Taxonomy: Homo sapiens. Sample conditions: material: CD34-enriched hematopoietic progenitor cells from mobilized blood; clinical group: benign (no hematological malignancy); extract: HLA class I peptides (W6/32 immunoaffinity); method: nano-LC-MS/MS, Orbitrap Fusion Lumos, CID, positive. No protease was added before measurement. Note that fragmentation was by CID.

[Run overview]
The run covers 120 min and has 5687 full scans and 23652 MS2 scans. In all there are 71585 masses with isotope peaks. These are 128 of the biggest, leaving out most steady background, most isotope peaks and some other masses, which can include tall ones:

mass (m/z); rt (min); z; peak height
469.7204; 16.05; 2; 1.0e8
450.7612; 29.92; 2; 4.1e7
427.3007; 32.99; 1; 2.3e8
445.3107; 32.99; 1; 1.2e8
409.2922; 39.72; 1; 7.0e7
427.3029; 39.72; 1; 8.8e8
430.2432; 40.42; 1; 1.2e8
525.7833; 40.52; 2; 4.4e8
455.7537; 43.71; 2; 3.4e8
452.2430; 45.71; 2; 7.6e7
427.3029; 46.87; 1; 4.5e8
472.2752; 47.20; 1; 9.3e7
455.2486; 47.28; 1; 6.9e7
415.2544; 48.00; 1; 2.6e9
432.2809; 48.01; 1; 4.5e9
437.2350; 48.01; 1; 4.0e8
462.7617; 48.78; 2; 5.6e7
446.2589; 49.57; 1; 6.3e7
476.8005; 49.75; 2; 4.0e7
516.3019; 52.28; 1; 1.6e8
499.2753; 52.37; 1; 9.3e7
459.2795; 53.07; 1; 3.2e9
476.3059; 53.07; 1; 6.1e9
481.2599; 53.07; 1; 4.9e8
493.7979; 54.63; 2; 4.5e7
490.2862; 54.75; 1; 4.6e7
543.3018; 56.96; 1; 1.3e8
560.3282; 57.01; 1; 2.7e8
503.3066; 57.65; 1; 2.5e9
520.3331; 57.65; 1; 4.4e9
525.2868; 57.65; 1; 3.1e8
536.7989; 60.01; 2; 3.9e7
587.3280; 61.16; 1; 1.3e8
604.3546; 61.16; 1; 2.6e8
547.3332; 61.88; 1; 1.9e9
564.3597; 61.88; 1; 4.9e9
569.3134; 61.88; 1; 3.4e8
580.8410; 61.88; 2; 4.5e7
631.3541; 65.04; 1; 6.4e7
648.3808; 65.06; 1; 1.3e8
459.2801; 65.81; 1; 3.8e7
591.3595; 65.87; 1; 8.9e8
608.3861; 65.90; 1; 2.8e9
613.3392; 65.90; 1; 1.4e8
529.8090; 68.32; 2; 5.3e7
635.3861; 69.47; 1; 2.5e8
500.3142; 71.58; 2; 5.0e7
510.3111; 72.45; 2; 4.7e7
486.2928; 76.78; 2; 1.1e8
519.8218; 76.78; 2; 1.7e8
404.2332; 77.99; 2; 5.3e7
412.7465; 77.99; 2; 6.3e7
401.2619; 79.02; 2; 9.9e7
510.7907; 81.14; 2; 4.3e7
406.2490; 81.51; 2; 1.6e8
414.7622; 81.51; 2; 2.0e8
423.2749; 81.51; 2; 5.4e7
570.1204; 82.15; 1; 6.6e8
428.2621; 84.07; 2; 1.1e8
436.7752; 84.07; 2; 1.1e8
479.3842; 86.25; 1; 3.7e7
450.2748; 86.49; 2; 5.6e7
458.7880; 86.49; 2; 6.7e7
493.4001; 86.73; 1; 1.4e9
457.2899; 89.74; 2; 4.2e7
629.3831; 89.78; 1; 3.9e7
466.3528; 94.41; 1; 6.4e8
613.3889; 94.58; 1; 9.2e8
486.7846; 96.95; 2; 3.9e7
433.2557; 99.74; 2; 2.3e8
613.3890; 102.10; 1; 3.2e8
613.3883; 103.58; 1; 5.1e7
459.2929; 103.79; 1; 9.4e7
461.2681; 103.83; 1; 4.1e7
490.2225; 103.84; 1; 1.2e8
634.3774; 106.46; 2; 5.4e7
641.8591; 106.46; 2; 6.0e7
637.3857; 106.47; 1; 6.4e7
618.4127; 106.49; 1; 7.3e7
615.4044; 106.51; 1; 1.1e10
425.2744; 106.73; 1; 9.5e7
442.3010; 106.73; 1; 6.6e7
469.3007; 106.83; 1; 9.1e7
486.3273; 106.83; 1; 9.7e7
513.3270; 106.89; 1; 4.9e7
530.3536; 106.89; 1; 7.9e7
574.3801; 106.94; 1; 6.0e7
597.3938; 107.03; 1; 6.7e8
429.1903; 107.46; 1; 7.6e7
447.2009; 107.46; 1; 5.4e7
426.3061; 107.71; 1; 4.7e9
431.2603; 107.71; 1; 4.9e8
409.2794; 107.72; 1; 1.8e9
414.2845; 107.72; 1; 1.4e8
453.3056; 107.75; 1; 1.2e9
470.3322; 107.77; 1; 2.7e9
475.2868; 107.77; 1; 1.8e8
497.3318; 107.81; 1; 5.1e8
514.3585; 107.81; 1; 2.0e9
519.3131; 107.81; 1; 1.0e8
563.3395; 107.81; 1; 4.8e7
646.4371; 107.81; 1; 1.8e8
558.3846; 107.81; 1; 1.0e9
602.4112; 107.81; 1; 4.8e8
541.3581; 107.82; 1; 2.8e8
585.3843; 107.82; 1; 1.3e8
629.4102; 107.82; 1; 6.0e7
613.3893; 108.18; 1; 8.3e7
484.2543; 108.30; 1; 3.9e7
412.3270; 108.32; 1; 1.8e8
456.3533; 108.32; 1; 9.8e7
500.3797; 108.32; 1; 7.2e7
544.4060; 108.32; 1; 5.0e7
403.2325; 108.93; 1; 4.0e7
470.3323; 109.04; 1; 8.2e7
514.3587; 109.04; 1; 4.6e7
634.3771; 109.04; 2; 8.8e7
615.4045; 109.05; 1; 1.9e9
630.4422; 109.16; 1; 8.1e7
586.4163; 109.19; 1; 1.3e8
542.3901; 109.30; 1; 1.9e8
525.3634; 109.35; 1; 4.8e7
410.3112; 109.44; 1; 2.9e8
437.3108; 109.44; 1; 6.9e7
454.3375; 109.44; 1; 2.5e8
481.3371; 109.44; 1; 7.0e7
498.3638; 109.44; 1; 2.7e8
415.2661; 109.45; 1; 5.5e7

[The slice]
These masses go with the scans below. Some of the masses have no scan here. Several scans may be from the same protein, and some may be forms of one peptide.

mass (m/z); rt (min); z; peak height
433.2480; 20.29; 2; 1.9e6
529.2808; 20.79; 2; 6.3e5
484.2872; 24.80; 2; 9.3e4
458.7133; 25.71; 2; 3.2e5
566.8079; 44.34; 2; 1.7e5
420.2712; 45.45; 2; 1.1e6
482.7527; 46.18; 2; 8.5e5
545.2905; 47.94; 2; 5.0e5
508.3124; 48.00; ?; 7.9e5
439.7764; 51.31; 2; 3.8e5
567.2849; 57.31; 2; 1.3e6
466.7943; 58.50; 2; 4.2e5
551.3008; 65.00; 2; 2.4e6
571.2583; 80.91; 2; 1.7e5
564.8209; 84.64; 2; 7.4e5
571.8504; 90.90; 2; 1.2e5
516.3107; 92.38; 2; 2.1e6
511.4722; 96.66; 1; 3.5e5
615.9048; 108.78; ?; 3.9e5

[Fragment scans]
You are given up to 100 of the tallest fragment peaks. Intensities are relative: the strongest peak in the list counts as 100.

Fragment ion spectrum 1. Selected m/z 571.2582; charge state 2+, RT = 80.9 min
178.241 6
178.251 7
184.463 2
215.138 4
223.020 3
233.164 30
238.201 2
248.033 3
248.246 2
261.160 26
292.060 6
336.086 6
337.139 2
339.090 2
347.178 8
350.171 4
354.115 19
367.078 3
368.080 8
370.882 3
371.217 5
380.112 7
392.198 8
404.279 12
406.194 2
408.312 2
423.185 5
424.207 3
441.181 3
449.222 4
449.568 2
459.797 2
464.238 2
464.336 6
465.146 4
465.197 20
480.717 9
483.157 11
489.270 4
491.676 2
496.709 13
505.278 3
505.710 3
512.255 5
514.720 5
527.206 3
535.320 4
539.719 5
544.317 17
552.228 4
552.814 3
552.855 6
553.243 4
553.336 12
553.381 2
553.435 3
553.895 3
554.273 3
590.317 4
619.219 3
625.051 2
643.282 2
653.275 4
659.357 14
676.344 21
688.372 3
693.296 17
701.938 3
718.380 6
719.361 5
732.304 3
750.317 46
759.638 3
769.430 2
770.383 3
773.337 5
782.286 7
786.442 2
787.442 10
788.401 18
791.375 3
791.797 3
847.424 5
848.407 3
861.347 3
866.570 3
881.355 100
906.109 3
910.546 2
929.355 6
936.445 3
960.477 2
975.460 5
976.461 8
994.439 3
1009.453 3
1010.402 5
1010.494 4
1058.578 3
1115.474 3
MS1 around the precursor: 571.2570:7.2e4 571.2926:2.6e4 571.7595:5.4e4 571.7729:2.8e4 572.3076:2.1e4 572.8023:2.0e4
What each peak is:
233.16: a2
261.16: b2
718.38: b6
847.42: b7
881.36: y7
976.46: b8
994.44: y8
Proposed peptide: FLQDTIEEM(ox) - strong, 90%
Probably co-isolated: FLDLTEQEF [z=2] - y3 423.19, b4 489.27, y4 552.23, b5 590.32, y5 653.28, b6 719.36

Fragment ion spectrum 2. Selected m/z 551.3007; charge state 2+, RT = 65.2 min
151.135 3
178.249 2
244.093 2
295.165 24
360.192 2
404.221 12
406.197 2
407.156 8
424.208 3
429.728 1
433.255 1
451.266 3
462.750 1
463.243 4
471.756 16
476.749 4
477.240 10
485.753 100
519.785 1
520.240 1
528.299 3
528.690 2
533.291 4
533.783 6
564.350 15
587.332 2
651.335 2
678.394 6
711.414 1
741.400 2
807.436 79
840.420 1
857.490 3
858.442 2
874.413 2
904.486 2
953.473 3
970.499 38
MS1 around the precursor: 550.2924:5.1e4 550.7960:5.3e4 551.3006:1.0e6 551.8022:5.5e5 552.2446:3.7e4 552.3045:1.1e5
What each peak is:
244.09: int NE
295.17: y2
404.22: b7++
406.20: y3-H2O
407.16: int NEY
424.21: y3
433.26: b4-H2O
451.27: b4
476.75: b8-H2O++
477.24: b8-NH3++
485.75: b8++
520.24: y4-H2O
564.35: b5
651.34: y5
678.39: b6
807.44: b7
953.47: b8-NH3
970.50: b8
Proposed peptide: HLSIINEYL - very strong, 99%

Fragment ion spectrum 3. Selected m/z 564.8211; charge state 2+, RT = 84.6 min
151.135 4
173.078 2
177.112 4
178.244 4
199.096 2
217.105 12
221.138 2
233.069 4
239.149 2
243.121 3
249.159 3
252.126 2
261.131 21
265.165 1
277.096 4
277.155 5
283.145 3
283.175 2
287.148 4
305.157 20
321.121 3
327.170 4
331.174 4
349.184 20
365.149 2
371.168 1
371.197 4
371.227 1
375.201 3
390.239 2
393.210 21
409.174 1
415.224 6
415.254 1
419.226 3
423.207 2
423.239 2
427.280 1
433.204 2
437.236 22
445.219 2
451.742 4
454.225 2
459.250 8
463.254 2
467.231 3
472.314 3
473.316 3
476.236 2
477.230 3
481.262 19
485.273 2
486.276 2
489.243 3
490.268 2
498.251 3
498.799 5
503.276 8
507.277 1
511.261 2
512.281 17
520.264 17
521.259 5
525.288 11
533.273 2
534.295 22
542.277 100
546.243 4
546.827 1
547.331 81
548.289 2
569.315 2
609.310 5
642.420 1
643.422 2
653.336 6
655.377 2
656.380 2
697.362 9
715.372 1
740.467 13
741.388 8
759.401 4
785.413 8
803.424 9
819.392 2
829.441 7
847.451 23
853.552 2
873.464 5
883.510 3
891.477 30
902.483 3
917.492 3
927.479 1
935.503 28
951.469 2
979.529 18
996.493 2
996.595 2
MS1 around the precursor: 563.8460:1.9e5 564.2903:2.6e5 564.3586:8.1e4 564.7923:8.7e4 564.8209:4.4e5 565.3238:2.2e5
What each peak is: none made
Proposed peptide: unidentified

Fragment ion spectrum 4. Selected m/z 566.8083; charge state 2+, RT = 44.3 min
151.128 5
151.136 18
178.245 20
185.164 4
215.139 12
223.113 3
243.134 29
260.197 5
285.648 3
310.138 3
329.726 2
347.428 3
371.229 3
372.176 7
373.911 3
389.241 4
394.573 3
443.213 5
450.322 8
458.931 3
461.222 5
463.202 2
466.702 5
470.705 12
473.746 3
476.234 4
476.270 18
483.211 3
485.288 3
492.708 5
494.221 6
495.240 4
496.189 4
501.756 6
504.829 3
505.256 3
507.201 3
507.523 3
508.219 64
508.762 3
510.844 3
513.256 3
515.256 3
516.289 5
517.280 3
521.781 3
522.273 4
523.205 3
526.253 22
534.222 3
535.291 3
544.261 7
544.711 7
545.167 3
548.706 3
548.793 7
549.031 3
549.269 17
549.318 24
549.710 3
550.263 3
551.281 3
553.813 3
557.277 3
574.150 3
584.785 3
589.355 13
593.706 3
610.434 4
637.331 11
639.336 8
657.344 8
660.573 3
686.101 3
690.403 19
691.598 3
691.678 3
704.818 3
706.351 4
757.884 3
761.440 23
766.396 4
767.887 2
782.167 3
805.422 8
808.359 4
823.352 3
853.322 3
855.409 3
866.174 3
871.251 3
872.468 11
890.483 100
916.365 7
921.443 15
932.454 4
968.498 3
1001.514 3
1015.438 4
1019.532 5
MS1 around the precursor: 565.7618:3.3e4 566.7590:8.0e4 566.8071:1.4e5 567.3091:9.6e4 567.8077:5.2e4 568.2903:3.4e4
What each peak is:
215.14: a2
243.13: b2
260.20: y2
371.23: y3-H2O
372.18: b3
389.24: y3
443.21: b4
476.27: y4
501.76: y9-NH3++
526.25: b5-H2O
544.26: b5
589.36: y5
639.34: b6-H2O
657.34: b6
690.40: y6
761.44: y7
855.41: b8-H2O
872.47: y8-H2O
890.48: y8
968.50: b9-H2O
1001.51: y9-H2O
1019.53: y9
Proposed peptide: LEEATLSELK - very strong, 99%

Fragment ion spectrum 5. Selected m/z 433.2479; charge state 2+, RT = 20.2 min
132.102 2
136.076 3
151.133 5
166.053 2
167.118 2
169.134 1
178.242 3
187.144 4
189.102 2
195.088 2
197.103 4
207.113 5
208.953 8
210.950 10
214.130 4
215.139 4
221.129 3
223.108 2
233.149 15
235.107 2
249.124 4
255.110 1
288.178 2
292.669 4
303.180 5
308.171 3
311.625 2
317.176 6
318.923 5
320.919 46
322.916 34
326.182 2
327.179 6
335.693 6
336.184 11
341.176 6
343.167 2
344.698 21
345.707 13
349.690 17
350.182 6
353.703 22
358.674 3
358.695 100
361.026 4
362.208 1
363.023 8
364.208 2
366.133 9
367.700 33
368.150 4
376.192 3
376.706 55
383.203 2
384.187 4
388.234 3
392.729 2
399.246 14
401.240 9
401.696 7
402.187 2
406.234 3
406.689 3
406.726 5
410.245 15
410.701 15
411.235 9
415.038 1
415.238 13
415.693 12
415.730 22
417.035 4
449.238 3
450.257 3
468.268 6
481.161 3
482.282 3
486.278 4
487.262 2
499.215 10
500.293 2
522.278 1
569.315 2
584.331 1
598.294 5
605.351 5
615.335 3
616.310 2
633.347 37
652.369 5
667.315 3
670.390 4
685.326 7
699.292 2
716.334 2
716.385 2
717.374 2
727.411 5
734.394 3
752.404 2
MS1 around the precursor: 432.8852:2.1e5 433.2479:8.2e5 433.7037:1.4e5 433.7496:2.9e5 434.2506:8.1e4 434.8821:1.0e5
What each peak is:
132.10: y1
197.10: b2-NH3
214.13: b2
215.14: y2-H2O
233.15: y2
308.17: b6-H2O++
317.18: b6++
358.70: b7-H2O++
362.21: y3-H2O
367.70: b7++
399.25: b4
449.24: y4-H2O
468.27: b5-H2O
486.28: b5
605.35: a6
615.34: b6-H2O
633.35: b6
652.37: y6
716.39: b7-H2O
717.37: b7-NH3
734.39: b7
Proposed peptide: GRGKSFTL - very strong, 99%

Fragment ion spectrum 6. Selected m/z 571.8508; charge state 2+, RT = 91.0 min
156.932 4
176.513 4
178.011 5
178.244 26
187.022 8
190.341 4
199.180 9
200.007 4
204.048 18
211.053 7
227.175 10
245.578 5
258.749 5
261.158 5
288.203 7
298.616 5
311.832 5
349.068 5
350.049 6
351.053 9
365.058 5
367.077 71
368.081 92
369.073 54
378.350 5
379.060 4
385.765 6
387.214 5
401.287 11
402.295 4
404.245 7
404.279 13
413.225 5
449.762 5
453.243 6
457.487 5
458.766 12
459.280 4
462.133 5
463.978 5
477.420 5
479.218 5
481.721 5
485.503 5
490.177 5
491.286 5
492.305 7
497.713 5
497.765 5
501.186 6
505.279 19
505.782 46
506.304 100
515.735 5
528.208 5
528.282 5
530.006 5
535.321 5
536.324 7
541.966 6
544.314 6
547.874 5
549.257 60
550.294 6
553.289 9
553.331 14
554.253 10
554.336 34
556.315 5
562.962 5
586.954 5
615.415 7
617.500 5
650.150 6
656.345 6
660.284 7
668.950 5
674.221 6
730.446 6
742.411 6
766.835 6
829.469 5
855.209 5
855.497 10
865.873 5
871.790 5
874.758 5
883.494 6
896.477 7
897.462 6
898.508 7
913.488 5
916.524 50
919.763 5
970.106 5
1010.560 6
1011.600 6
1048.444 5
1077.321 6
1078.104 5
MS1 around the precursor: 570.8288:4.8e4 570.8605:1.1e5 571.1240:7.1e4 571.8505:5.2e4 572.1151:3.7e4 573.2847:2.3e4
What each peak is:
199.18: a2
227.18: b2
288.20: y2
401.29: y3
449.76: y7-H2O++
458.77: y7++
506.30: b8++
528.28: b4
615.42: y5
730.45: y6
742.41: b6
855.50: b7
898.51: y7-H2O
916.52: y7
1011.60: b8
Proposed peptide: ILWDTLLRL - very strong, 99%

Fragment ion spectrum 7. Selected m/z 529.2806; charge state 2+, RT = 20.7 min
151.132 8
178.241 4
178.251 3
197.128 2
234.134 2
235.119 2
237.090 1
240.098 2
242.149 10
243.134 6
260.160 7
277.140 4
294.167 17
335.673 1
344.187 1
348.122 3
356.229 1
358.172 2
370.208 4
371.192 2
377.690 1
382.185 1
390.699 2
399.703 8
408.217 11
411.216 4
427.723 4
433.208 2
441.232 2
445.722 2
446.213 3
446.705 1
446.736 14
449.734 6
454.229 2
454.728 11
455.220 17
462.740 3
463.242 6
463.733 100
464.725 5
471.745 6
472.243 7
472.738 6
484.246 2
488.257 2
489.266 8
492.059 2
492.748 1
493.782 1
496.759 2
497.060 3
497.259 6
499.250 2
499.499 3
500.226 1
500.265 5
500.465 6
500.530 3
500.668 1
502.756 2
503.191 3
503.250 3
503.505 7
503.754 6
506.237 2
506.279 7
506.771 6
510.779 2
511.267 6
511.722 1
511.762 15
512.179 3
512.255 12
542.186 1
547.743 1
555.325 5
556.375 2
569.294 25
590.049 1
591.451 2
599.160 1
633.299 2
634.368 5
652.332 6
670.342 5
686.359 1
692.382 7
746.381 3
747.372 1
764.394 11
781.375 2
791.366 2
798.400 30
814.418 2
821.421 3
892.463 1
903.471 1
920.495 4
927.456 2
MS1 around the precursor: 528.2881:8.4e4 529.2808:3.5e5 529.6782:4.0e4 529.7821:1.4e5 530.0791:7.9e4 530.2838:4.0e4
What each peak is:
242.15: y2-H2O
243.13: y2-NH3
260.16: y2
277.14: b2-NH3
294.17: b2
335.67: b5++
358.17: int QTQ
370.21: y3-H2O
371.19: y3-NH3
390.70: b6-H2O++
399.70: b6++
441.23: b3
454.73: b7-H2O++
455.22: b7-NH3++
463.73: b7++
472.24: y4-NH3
489.27: y4
569.29: b4
652.33: b5-H2O
670.34: b5
746.38: y6-H2O
747.37: y6-NH3
764.39: y6
781.38: b6-NH3
798.40: b6
903.47: y7-NH3
920.50: y7
Proposed peptide: HRFQTQQL - very strong, 99%

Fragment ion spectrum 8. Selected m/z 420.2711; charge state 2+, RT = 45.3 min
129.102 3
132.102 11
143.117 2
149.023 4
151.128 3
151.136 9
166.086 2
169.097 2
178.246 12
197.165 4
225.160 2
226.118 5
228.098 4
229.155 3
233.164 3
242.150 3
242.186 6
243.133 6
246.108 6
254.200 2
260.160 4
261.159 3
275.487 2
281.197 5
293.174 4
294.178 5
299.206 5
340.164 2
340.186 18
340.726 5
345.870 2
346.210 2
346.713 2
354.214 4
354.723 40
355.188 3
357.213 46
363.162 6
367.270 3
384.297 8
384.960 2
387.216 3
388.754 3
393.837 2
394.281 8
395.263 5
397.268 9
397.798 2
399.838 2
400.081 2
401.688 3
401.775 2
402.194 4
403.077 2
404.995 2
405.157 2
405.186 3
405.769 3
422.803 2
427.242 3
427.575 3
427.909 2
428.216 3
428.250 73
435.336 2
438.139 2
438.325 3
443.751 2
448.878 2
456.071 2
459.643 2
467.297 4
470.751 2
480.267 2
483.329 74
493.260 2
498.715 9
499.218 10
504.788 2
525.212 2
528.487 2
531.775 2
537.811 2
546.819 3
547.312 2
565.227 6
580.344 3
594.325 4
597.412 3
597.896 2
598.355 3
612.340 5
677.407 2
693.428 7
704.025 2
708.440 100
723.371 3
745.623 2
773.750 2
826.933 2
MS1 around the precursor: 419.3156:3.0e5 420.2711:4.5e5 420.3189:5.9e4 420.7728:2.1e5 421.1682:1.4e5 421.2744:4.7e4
What each peak is:
132.10: y1
169.10: int AP
225.16: b2-NH3
226.12: int PQ
233.16: b5-H2O++
242.15: y2-H2O
242.19: b2
243.13: y2-NH3
260.16: y2
281.20: b3-H2O
299.21: b3
340.19: y3-NH3
346.21: b7-NH3++
354.72: b7++
357.21: y3
394.28: b4-H2O
395.26: b4-NH3
428.25: y4
483.33: b5
598.36: y6
708.44: b7
Proposed peptide: KLGLAPQI - weak, 50%; else KLGIAPQI - weak, 50%

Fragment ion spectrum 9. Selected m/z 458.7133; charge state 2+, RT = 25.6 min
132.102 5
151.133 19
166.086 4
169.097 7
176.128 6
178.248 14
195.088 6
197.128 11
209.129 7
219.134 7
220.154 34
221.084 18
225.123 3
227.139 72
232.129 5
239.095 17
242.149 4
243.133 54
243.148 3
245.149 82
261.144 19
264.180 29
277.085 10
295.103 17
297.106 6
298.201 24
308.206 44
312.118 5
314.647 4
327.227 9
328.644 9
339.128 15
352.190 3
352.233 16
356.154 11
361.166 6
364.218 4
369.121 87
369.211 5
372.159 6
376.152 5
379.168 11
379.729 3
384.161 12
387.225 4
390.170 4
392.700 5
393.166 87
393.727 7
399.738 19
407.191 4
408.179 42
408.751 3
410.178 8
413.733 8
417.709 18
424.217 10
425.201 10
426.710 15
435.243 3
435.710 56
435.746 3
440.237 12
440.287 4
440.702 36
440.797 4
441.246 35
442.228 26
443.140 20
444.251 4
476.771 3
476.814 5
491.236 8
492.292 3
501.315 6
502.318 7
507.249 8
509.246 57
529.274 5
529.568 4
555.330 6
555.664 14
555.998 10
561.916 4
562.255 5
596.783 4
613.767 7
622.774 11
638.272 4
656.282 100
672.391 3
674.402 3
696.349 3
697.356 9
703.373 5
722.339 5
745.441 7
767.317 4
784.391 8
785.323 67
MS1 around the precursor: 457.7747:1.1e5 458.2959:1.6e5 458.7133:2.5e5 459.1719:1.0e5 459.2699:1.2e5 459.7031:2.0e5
What each peak is:
132.10: y1
195.09: b2
243.13: y2-H2O
261.14: y2
328.64: b7++
376.15: int VM(ox)E
384.16: b8-H2O++
390.17: y3-H2O
393.17: b8++
408.18: y3
410.18: b5
491.24: b6-H2O
507.25: y4
509.25: b6
638.27: b7-H2O
656.28: b7
722.34: y7
767.32: b8-H2O
785.32: b8
Proposed peptide: GHSGAVM(ox)EL - very strong, 99%

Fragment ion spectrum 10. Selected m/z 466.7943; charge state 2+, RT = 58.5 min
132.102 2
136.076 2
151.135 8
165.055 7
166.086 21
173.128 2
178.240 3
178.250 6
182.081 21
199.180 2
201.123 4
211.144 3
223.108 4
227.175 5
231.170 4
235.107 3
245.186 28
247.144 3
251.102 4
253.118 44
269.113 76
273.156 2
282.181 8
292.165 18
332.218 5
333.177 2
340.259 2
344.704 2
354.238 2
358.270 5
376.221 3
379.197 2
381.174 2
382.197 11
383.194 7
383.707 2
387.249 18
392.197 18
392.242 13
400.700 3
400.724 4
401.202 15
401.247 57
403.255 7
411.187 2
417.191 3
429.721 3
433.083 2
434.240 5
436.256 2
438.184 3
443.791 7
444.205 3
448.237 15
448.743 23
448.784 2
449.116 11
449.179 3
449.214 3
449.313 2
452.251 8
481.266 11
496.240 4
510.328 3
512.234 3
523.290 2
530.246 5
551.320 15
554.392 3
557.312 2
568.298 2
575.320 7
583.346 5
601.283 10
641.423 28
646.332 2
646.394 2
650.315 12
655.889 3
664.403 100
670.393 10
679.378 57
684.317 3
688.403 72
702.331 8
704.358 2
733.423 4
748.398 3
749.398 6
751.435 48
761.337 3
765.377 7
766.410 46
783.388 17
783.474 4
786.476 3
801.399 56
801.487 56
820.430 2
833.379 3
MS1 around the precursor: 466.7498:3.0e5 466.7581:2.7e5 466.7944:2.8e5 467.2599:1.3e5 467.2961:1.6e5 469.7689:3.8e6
What each peak is:
132.10: y1
136.08: imm. Y
227.18: y2-H2O
245.19: y2
292.17: b2
340.26: y3-H2O
344.70: b6++
358.27: y3
379.20: b3
392.24: b7-H2O++
401.25: b7++
554.39: y5
557.31: b5-H2O
575.32: b5
641.42: y6
670.39: b6-H2O
688.40: b6
783.47: b7-H2O
801.49: b7
Proposed peptide: YKSPVILL - strong, 95%
Probably co-isolated: IPAPGSGVSF [z=2] - y1 166.09, b2 211.14, y2 253.12, b3 282.18, b5 436.26, y5 496.24, b6 523.29, y7 650.32, b8 679.38, b9 766.41

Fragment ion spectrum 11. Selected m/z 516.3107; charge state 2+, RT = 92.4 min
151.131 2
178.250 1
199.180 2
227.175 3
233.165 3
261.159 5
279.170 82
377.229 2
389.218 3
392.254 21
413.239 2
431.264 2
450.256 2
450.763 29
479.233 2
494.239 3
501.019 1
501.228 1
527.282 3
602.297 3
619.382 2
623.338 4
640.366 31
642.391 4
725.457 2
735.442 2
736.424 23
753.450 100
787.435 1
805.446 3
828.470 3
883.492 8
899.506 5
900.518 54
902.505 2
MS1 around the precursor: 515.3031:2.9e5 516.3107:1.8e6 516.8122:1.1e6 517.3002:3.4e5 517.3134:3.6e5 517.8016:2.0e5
What each peak is:
199.18: a2
227.18: b2
261.16: y2-H2O
279.17: y2
392.25: y3
413.24: b4
527.28: b5
619.38: y5
623.34: b6-NH3
640.37: b6
725.46: a7
735.44: b7-H2O
736.42: b7-NH3
753.45: b7
787.44: y7-H2O
805.45: y7
883.49: b8-NH3
900.52: b8
Proposed peptide: IIADNIIFL - very strong, 99%

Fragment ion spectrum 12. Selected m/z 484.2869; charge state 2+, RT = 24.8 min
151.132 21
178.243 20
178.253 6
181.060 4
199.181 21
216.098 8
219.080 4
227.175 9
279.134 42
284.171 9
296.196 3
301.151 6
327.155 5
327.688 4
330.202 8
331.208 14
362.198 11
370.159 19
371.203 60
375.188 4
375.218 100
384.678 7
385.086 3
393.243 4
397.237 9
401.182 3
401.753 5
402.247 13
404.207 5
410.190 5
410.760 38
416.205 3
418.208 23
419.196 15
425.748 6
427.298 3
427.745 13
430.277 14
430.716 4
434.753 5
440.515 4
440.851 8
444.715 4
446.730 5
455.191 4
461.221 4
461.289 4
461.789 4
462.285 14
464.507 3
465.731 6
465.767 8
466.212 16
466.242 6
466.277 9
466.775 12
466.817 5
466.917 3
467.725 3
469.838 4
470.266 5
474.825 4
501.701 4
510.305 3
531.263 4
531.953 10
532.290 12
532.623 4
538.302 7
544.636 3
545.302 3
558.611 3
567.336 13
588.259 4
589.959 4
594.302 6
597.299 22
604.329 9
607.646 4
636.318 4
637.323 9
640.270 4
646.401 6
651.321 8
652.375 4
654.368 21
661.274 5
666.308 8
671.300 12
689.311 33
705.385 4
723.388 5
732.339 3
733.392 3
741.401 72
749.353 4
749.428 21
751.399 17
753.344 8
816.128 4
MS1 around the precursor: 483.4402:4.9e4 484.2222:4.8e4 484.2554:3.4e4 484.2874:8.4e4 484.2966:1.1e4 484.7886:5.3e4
What each peak is:
199.18: a2
227.18: b2
284.17: y5++
296.20: b3-H2O
327.69: y6++
331.21: y3
362.20: y7-H2O++
371.20: y7++
397.24: b7++
425.75: b8++
427.75: y8++
430.28: y4
510.31: a5
538.30: b5
567.34: y5
654.37: y6
723.39: y7-H2O
741.40: y7
Proposed peptide: LLSSHVRGV - very strong, 99%

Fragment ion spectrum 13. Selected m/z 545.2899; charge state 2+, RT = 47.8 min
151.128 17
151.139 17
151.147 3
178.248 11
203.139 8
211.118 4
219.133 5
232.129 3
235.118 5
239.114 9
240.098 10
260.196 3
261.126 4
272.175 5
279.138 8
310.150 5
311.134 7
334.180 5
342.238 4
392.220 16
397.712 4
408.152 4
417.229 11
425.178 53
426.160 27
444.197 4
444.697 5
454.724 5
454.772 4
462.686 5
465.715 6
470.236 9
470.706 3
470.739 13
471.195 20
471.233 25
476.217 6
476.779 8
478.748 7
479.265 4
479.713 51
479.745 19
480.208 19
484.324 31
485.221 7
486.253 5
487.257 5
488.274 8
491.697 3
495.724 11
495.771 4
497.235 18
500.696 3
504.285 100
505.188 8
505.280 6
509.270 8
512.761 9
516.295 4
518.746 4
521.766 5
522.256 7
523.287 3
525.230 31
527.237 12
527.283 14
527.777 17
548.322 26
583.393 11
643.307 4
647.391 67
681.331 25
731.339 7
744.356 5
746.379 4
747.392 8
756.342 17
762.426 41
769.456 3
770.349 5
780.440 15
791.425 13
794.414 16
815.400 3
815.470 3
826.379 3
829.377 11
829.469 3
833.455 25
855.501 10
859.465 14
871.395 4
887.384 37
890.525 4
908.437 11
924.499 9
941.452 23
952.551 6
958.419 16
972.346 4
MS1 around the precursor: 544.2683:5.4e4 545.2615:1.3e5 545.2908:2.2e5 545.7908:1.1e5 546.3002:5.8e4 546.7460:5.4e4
What each peak is:
239.11: b2-H2O
240.10: b2-NH3
261.13: y2-H2O
279.14: y2
310.15: b3-H2O
311.13: b3-NH3
392.22: y3
397.71: b7-NH3++
417.23: y7++
425.18: b4-H2O
426.16: b4-NH3
470.74: b8-H2O++
471.23: b8-NH3++
479.75: b8++
484.32: y4-CH4SO
516.30: int VRLM(ox)
525.23: b5-NH3
548.32: y4
583.39: y5-CH4SO
647.39: y5
681.33: b6-NH3
762.43: y6
769.46: y7-CH4SO
794.41: b7-NH3
833.46: y7
941.45: b8-NH3
Proposed peptide: QQADVRLM(ox)L - very strong, 99%
Probably co-isolated: NHYNNIMAL [z=2] - y2 203.14, y3 334.18, b6 756.34, b7 887.38, b8 958.42

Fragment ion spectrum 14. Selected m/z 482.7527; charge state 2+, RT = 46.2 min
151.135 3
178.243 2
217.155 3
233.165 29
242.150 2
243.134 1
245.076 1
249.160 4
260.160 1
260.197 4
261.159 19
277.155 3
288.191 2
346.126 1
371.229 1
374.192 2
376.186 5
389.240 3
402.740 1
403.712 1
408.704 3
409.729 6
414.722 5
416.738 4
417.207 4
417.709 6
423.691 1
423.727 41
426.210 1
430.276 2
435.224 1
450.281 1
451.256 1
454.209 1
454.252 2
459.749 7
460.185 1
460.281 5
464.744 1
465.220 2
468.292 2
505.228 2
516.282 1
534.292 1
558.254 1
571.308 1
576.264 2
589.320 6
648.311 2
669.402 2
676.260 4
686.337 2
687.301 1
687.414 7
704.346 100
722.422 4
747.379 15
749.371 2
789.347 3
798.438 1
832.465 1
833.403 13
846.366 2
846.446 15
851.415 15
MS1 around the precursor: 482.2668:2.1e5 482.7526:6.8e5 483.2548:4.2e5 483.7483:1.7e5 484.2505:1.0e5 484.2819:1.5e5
What each peak is:
233.17: a2
245.08: int DE
260.20: y2
261.16: b2
371.23: y3-H2O
376.19: b3
389.24: y3
417.21: b7++
426.21: y7++
460.28: y4
505.23: b4
558.25: b5-H2O
571.31: y5-H2O
576.26: b5
589.32: y5
686.34: y6-H2O
687.30: b6-H2O
704.35: y6
833.40: b7
851.42: y7
Proposed peptide: IFDEAEKL - very strong, 99%

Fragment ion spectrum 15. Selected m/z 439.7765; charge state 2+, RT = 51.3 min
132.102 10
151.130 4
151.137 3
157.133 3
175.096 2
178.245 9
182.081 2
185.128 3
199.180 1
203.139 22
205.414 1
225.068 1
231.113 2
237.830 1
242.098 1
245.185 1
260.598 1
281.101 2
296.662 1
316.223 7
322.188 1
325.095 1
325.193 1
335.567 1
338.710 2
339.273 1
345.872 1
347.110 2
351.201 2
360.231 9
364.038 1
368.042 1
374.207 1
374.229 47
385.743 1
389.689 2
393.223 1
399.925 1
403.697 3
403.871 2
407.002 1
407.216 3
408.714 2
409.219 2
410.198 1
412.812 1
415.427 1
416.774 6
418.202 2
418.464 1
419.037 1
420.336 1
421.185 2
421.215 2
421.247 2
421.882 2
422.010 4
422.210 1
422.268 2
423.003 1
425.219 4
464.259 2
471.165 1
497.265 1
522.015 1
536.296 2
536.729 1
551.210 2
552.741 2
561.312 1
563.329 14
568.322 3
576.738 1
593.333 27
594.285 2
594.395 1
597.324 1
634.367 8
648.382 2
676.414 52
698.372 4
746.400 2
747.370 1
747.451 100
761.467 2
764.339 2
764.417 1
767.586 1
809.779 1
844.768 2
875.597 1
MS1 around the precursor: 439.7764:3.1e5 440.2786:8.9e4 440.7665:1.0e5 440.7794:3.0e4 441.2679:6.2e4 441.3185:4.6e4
What each peak is:
132.10: y1
157.13: a2
185.13: b2
203.14: y2
316.22: y3
322.19: b3
338.71: b7++
374.23: b8++
393.22: b4
464.26: b5
563.33: b6
676.41: b7
747.45: b8
Proposed peptide: ALHAAVIAI - very strong, 99%

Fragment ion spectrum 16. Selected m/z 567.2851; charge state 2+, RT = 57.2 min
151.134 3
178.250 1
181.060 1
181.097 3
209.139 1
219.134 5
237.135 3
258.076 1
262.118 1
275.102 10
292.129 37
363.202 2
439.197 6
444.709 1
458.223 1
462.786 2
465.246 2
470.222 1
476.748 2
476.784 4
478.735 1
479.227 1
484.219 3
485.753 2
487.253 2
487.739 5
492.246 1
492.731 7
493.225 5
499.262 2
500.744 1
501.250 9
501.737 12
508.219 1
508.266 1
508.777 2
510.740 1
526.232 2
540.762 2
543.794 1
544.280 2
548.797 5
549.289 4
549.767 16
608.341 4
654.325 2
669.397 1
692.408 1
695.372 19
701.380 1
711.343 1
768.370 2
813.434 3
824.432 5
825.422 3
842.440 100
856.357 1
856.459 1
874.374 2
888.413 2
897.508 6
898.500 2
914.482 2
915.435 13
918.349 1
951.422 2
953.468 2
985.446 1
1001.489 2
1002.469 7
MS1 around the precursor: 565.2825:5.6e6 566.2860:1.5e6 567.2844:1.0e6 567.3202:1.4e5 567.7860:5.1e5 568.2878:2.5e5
What each peak is:
219.13: y2
262.12: int NF
275.10: b2-NH3
292.13: b2
363.20: int FSK
439.20: b3
458.22: b7++
476.75: y8-H2O++
485.75: y8++
492.73: b8-H2O++
493.23: b8-NH3++
501.74: b8++
508.22: b4-H2O
526.23: b4
608.34: y5
654.33: b5
695.37: y6
768.37: b6
824.43: y7-H2O
842.44: y7
915.44: b7
953.47: y8-NH3
985.45: b8-NH3
1002.47: b8
Proposed peptide: YQFSKNFSL - very strong, 99%
Probably co-isolated: HVIDVKFLY [z=2] - b2 237.14, b4 465.25, y5 669.40, b6 692.41, y7 897.51

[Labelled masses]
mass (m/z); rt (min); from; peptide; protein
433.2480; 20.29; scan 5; GRGKSFTL; RUNX2 (or a close relative)
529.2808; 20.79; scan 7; HRFQTQQL; BTK
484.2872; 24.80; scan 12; LLSSHVRGV; TRMT112
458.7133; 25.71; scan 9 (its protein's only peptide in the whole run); GHSGAVM(ox)EL; SNRNP40 (rests on one peptide)
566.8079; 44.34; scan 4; LEEATLSELK; ATP5PO
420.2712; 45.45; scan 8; KLGLAPQI (I or L uncertain); IQGAP1 (or a close relative)
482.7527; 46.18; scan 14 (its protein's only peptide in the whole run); IFDEAEKL; TOR3A (rests on one peptide)
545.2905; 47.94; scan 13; QQADVRLM(ox)L; FANCI
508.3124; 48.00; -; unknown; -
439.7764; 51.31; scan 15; ALHAAVIAI; IQGAP1 (or a close relative)
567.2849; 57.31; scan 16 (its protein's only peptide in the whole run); YQFSKNFSL; NDUFS2 (rests on one peptide)
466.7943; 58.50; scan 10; YKSPVILL; FANCI
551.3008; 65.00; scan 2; HLSIINEYL; IQGAP1
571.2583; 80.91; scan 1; FLQDTIEEM(ox); LETM1
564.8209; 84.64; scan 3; unknown; -
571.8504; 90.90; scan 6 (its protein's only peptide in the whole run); ILWDTLLRL; POMT2 (rests on one peptide)
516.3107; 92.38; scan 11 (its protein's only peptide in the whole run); IIADNIIFL; SSBP1 (rests on one peptide)
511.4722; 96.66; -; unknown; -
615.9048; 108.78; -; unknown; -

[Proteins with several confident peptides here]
- Scans 2, 8 and 15: 3 peptides of Ras GTPase-activating-like protein IQGAP1 (IQGAP1, P46940). These scans cover residues 161-168, 216-224 and 1247-1255 of its 1657 residues. 2 of the peptides could also come from a close relative.
- Scans 10 and 13: 2 peptides of Fanconi anemia group I protein (FANCI, Q9NVI1). These scans cover residues 597-605 and 1039-1046 of its 1328 residues.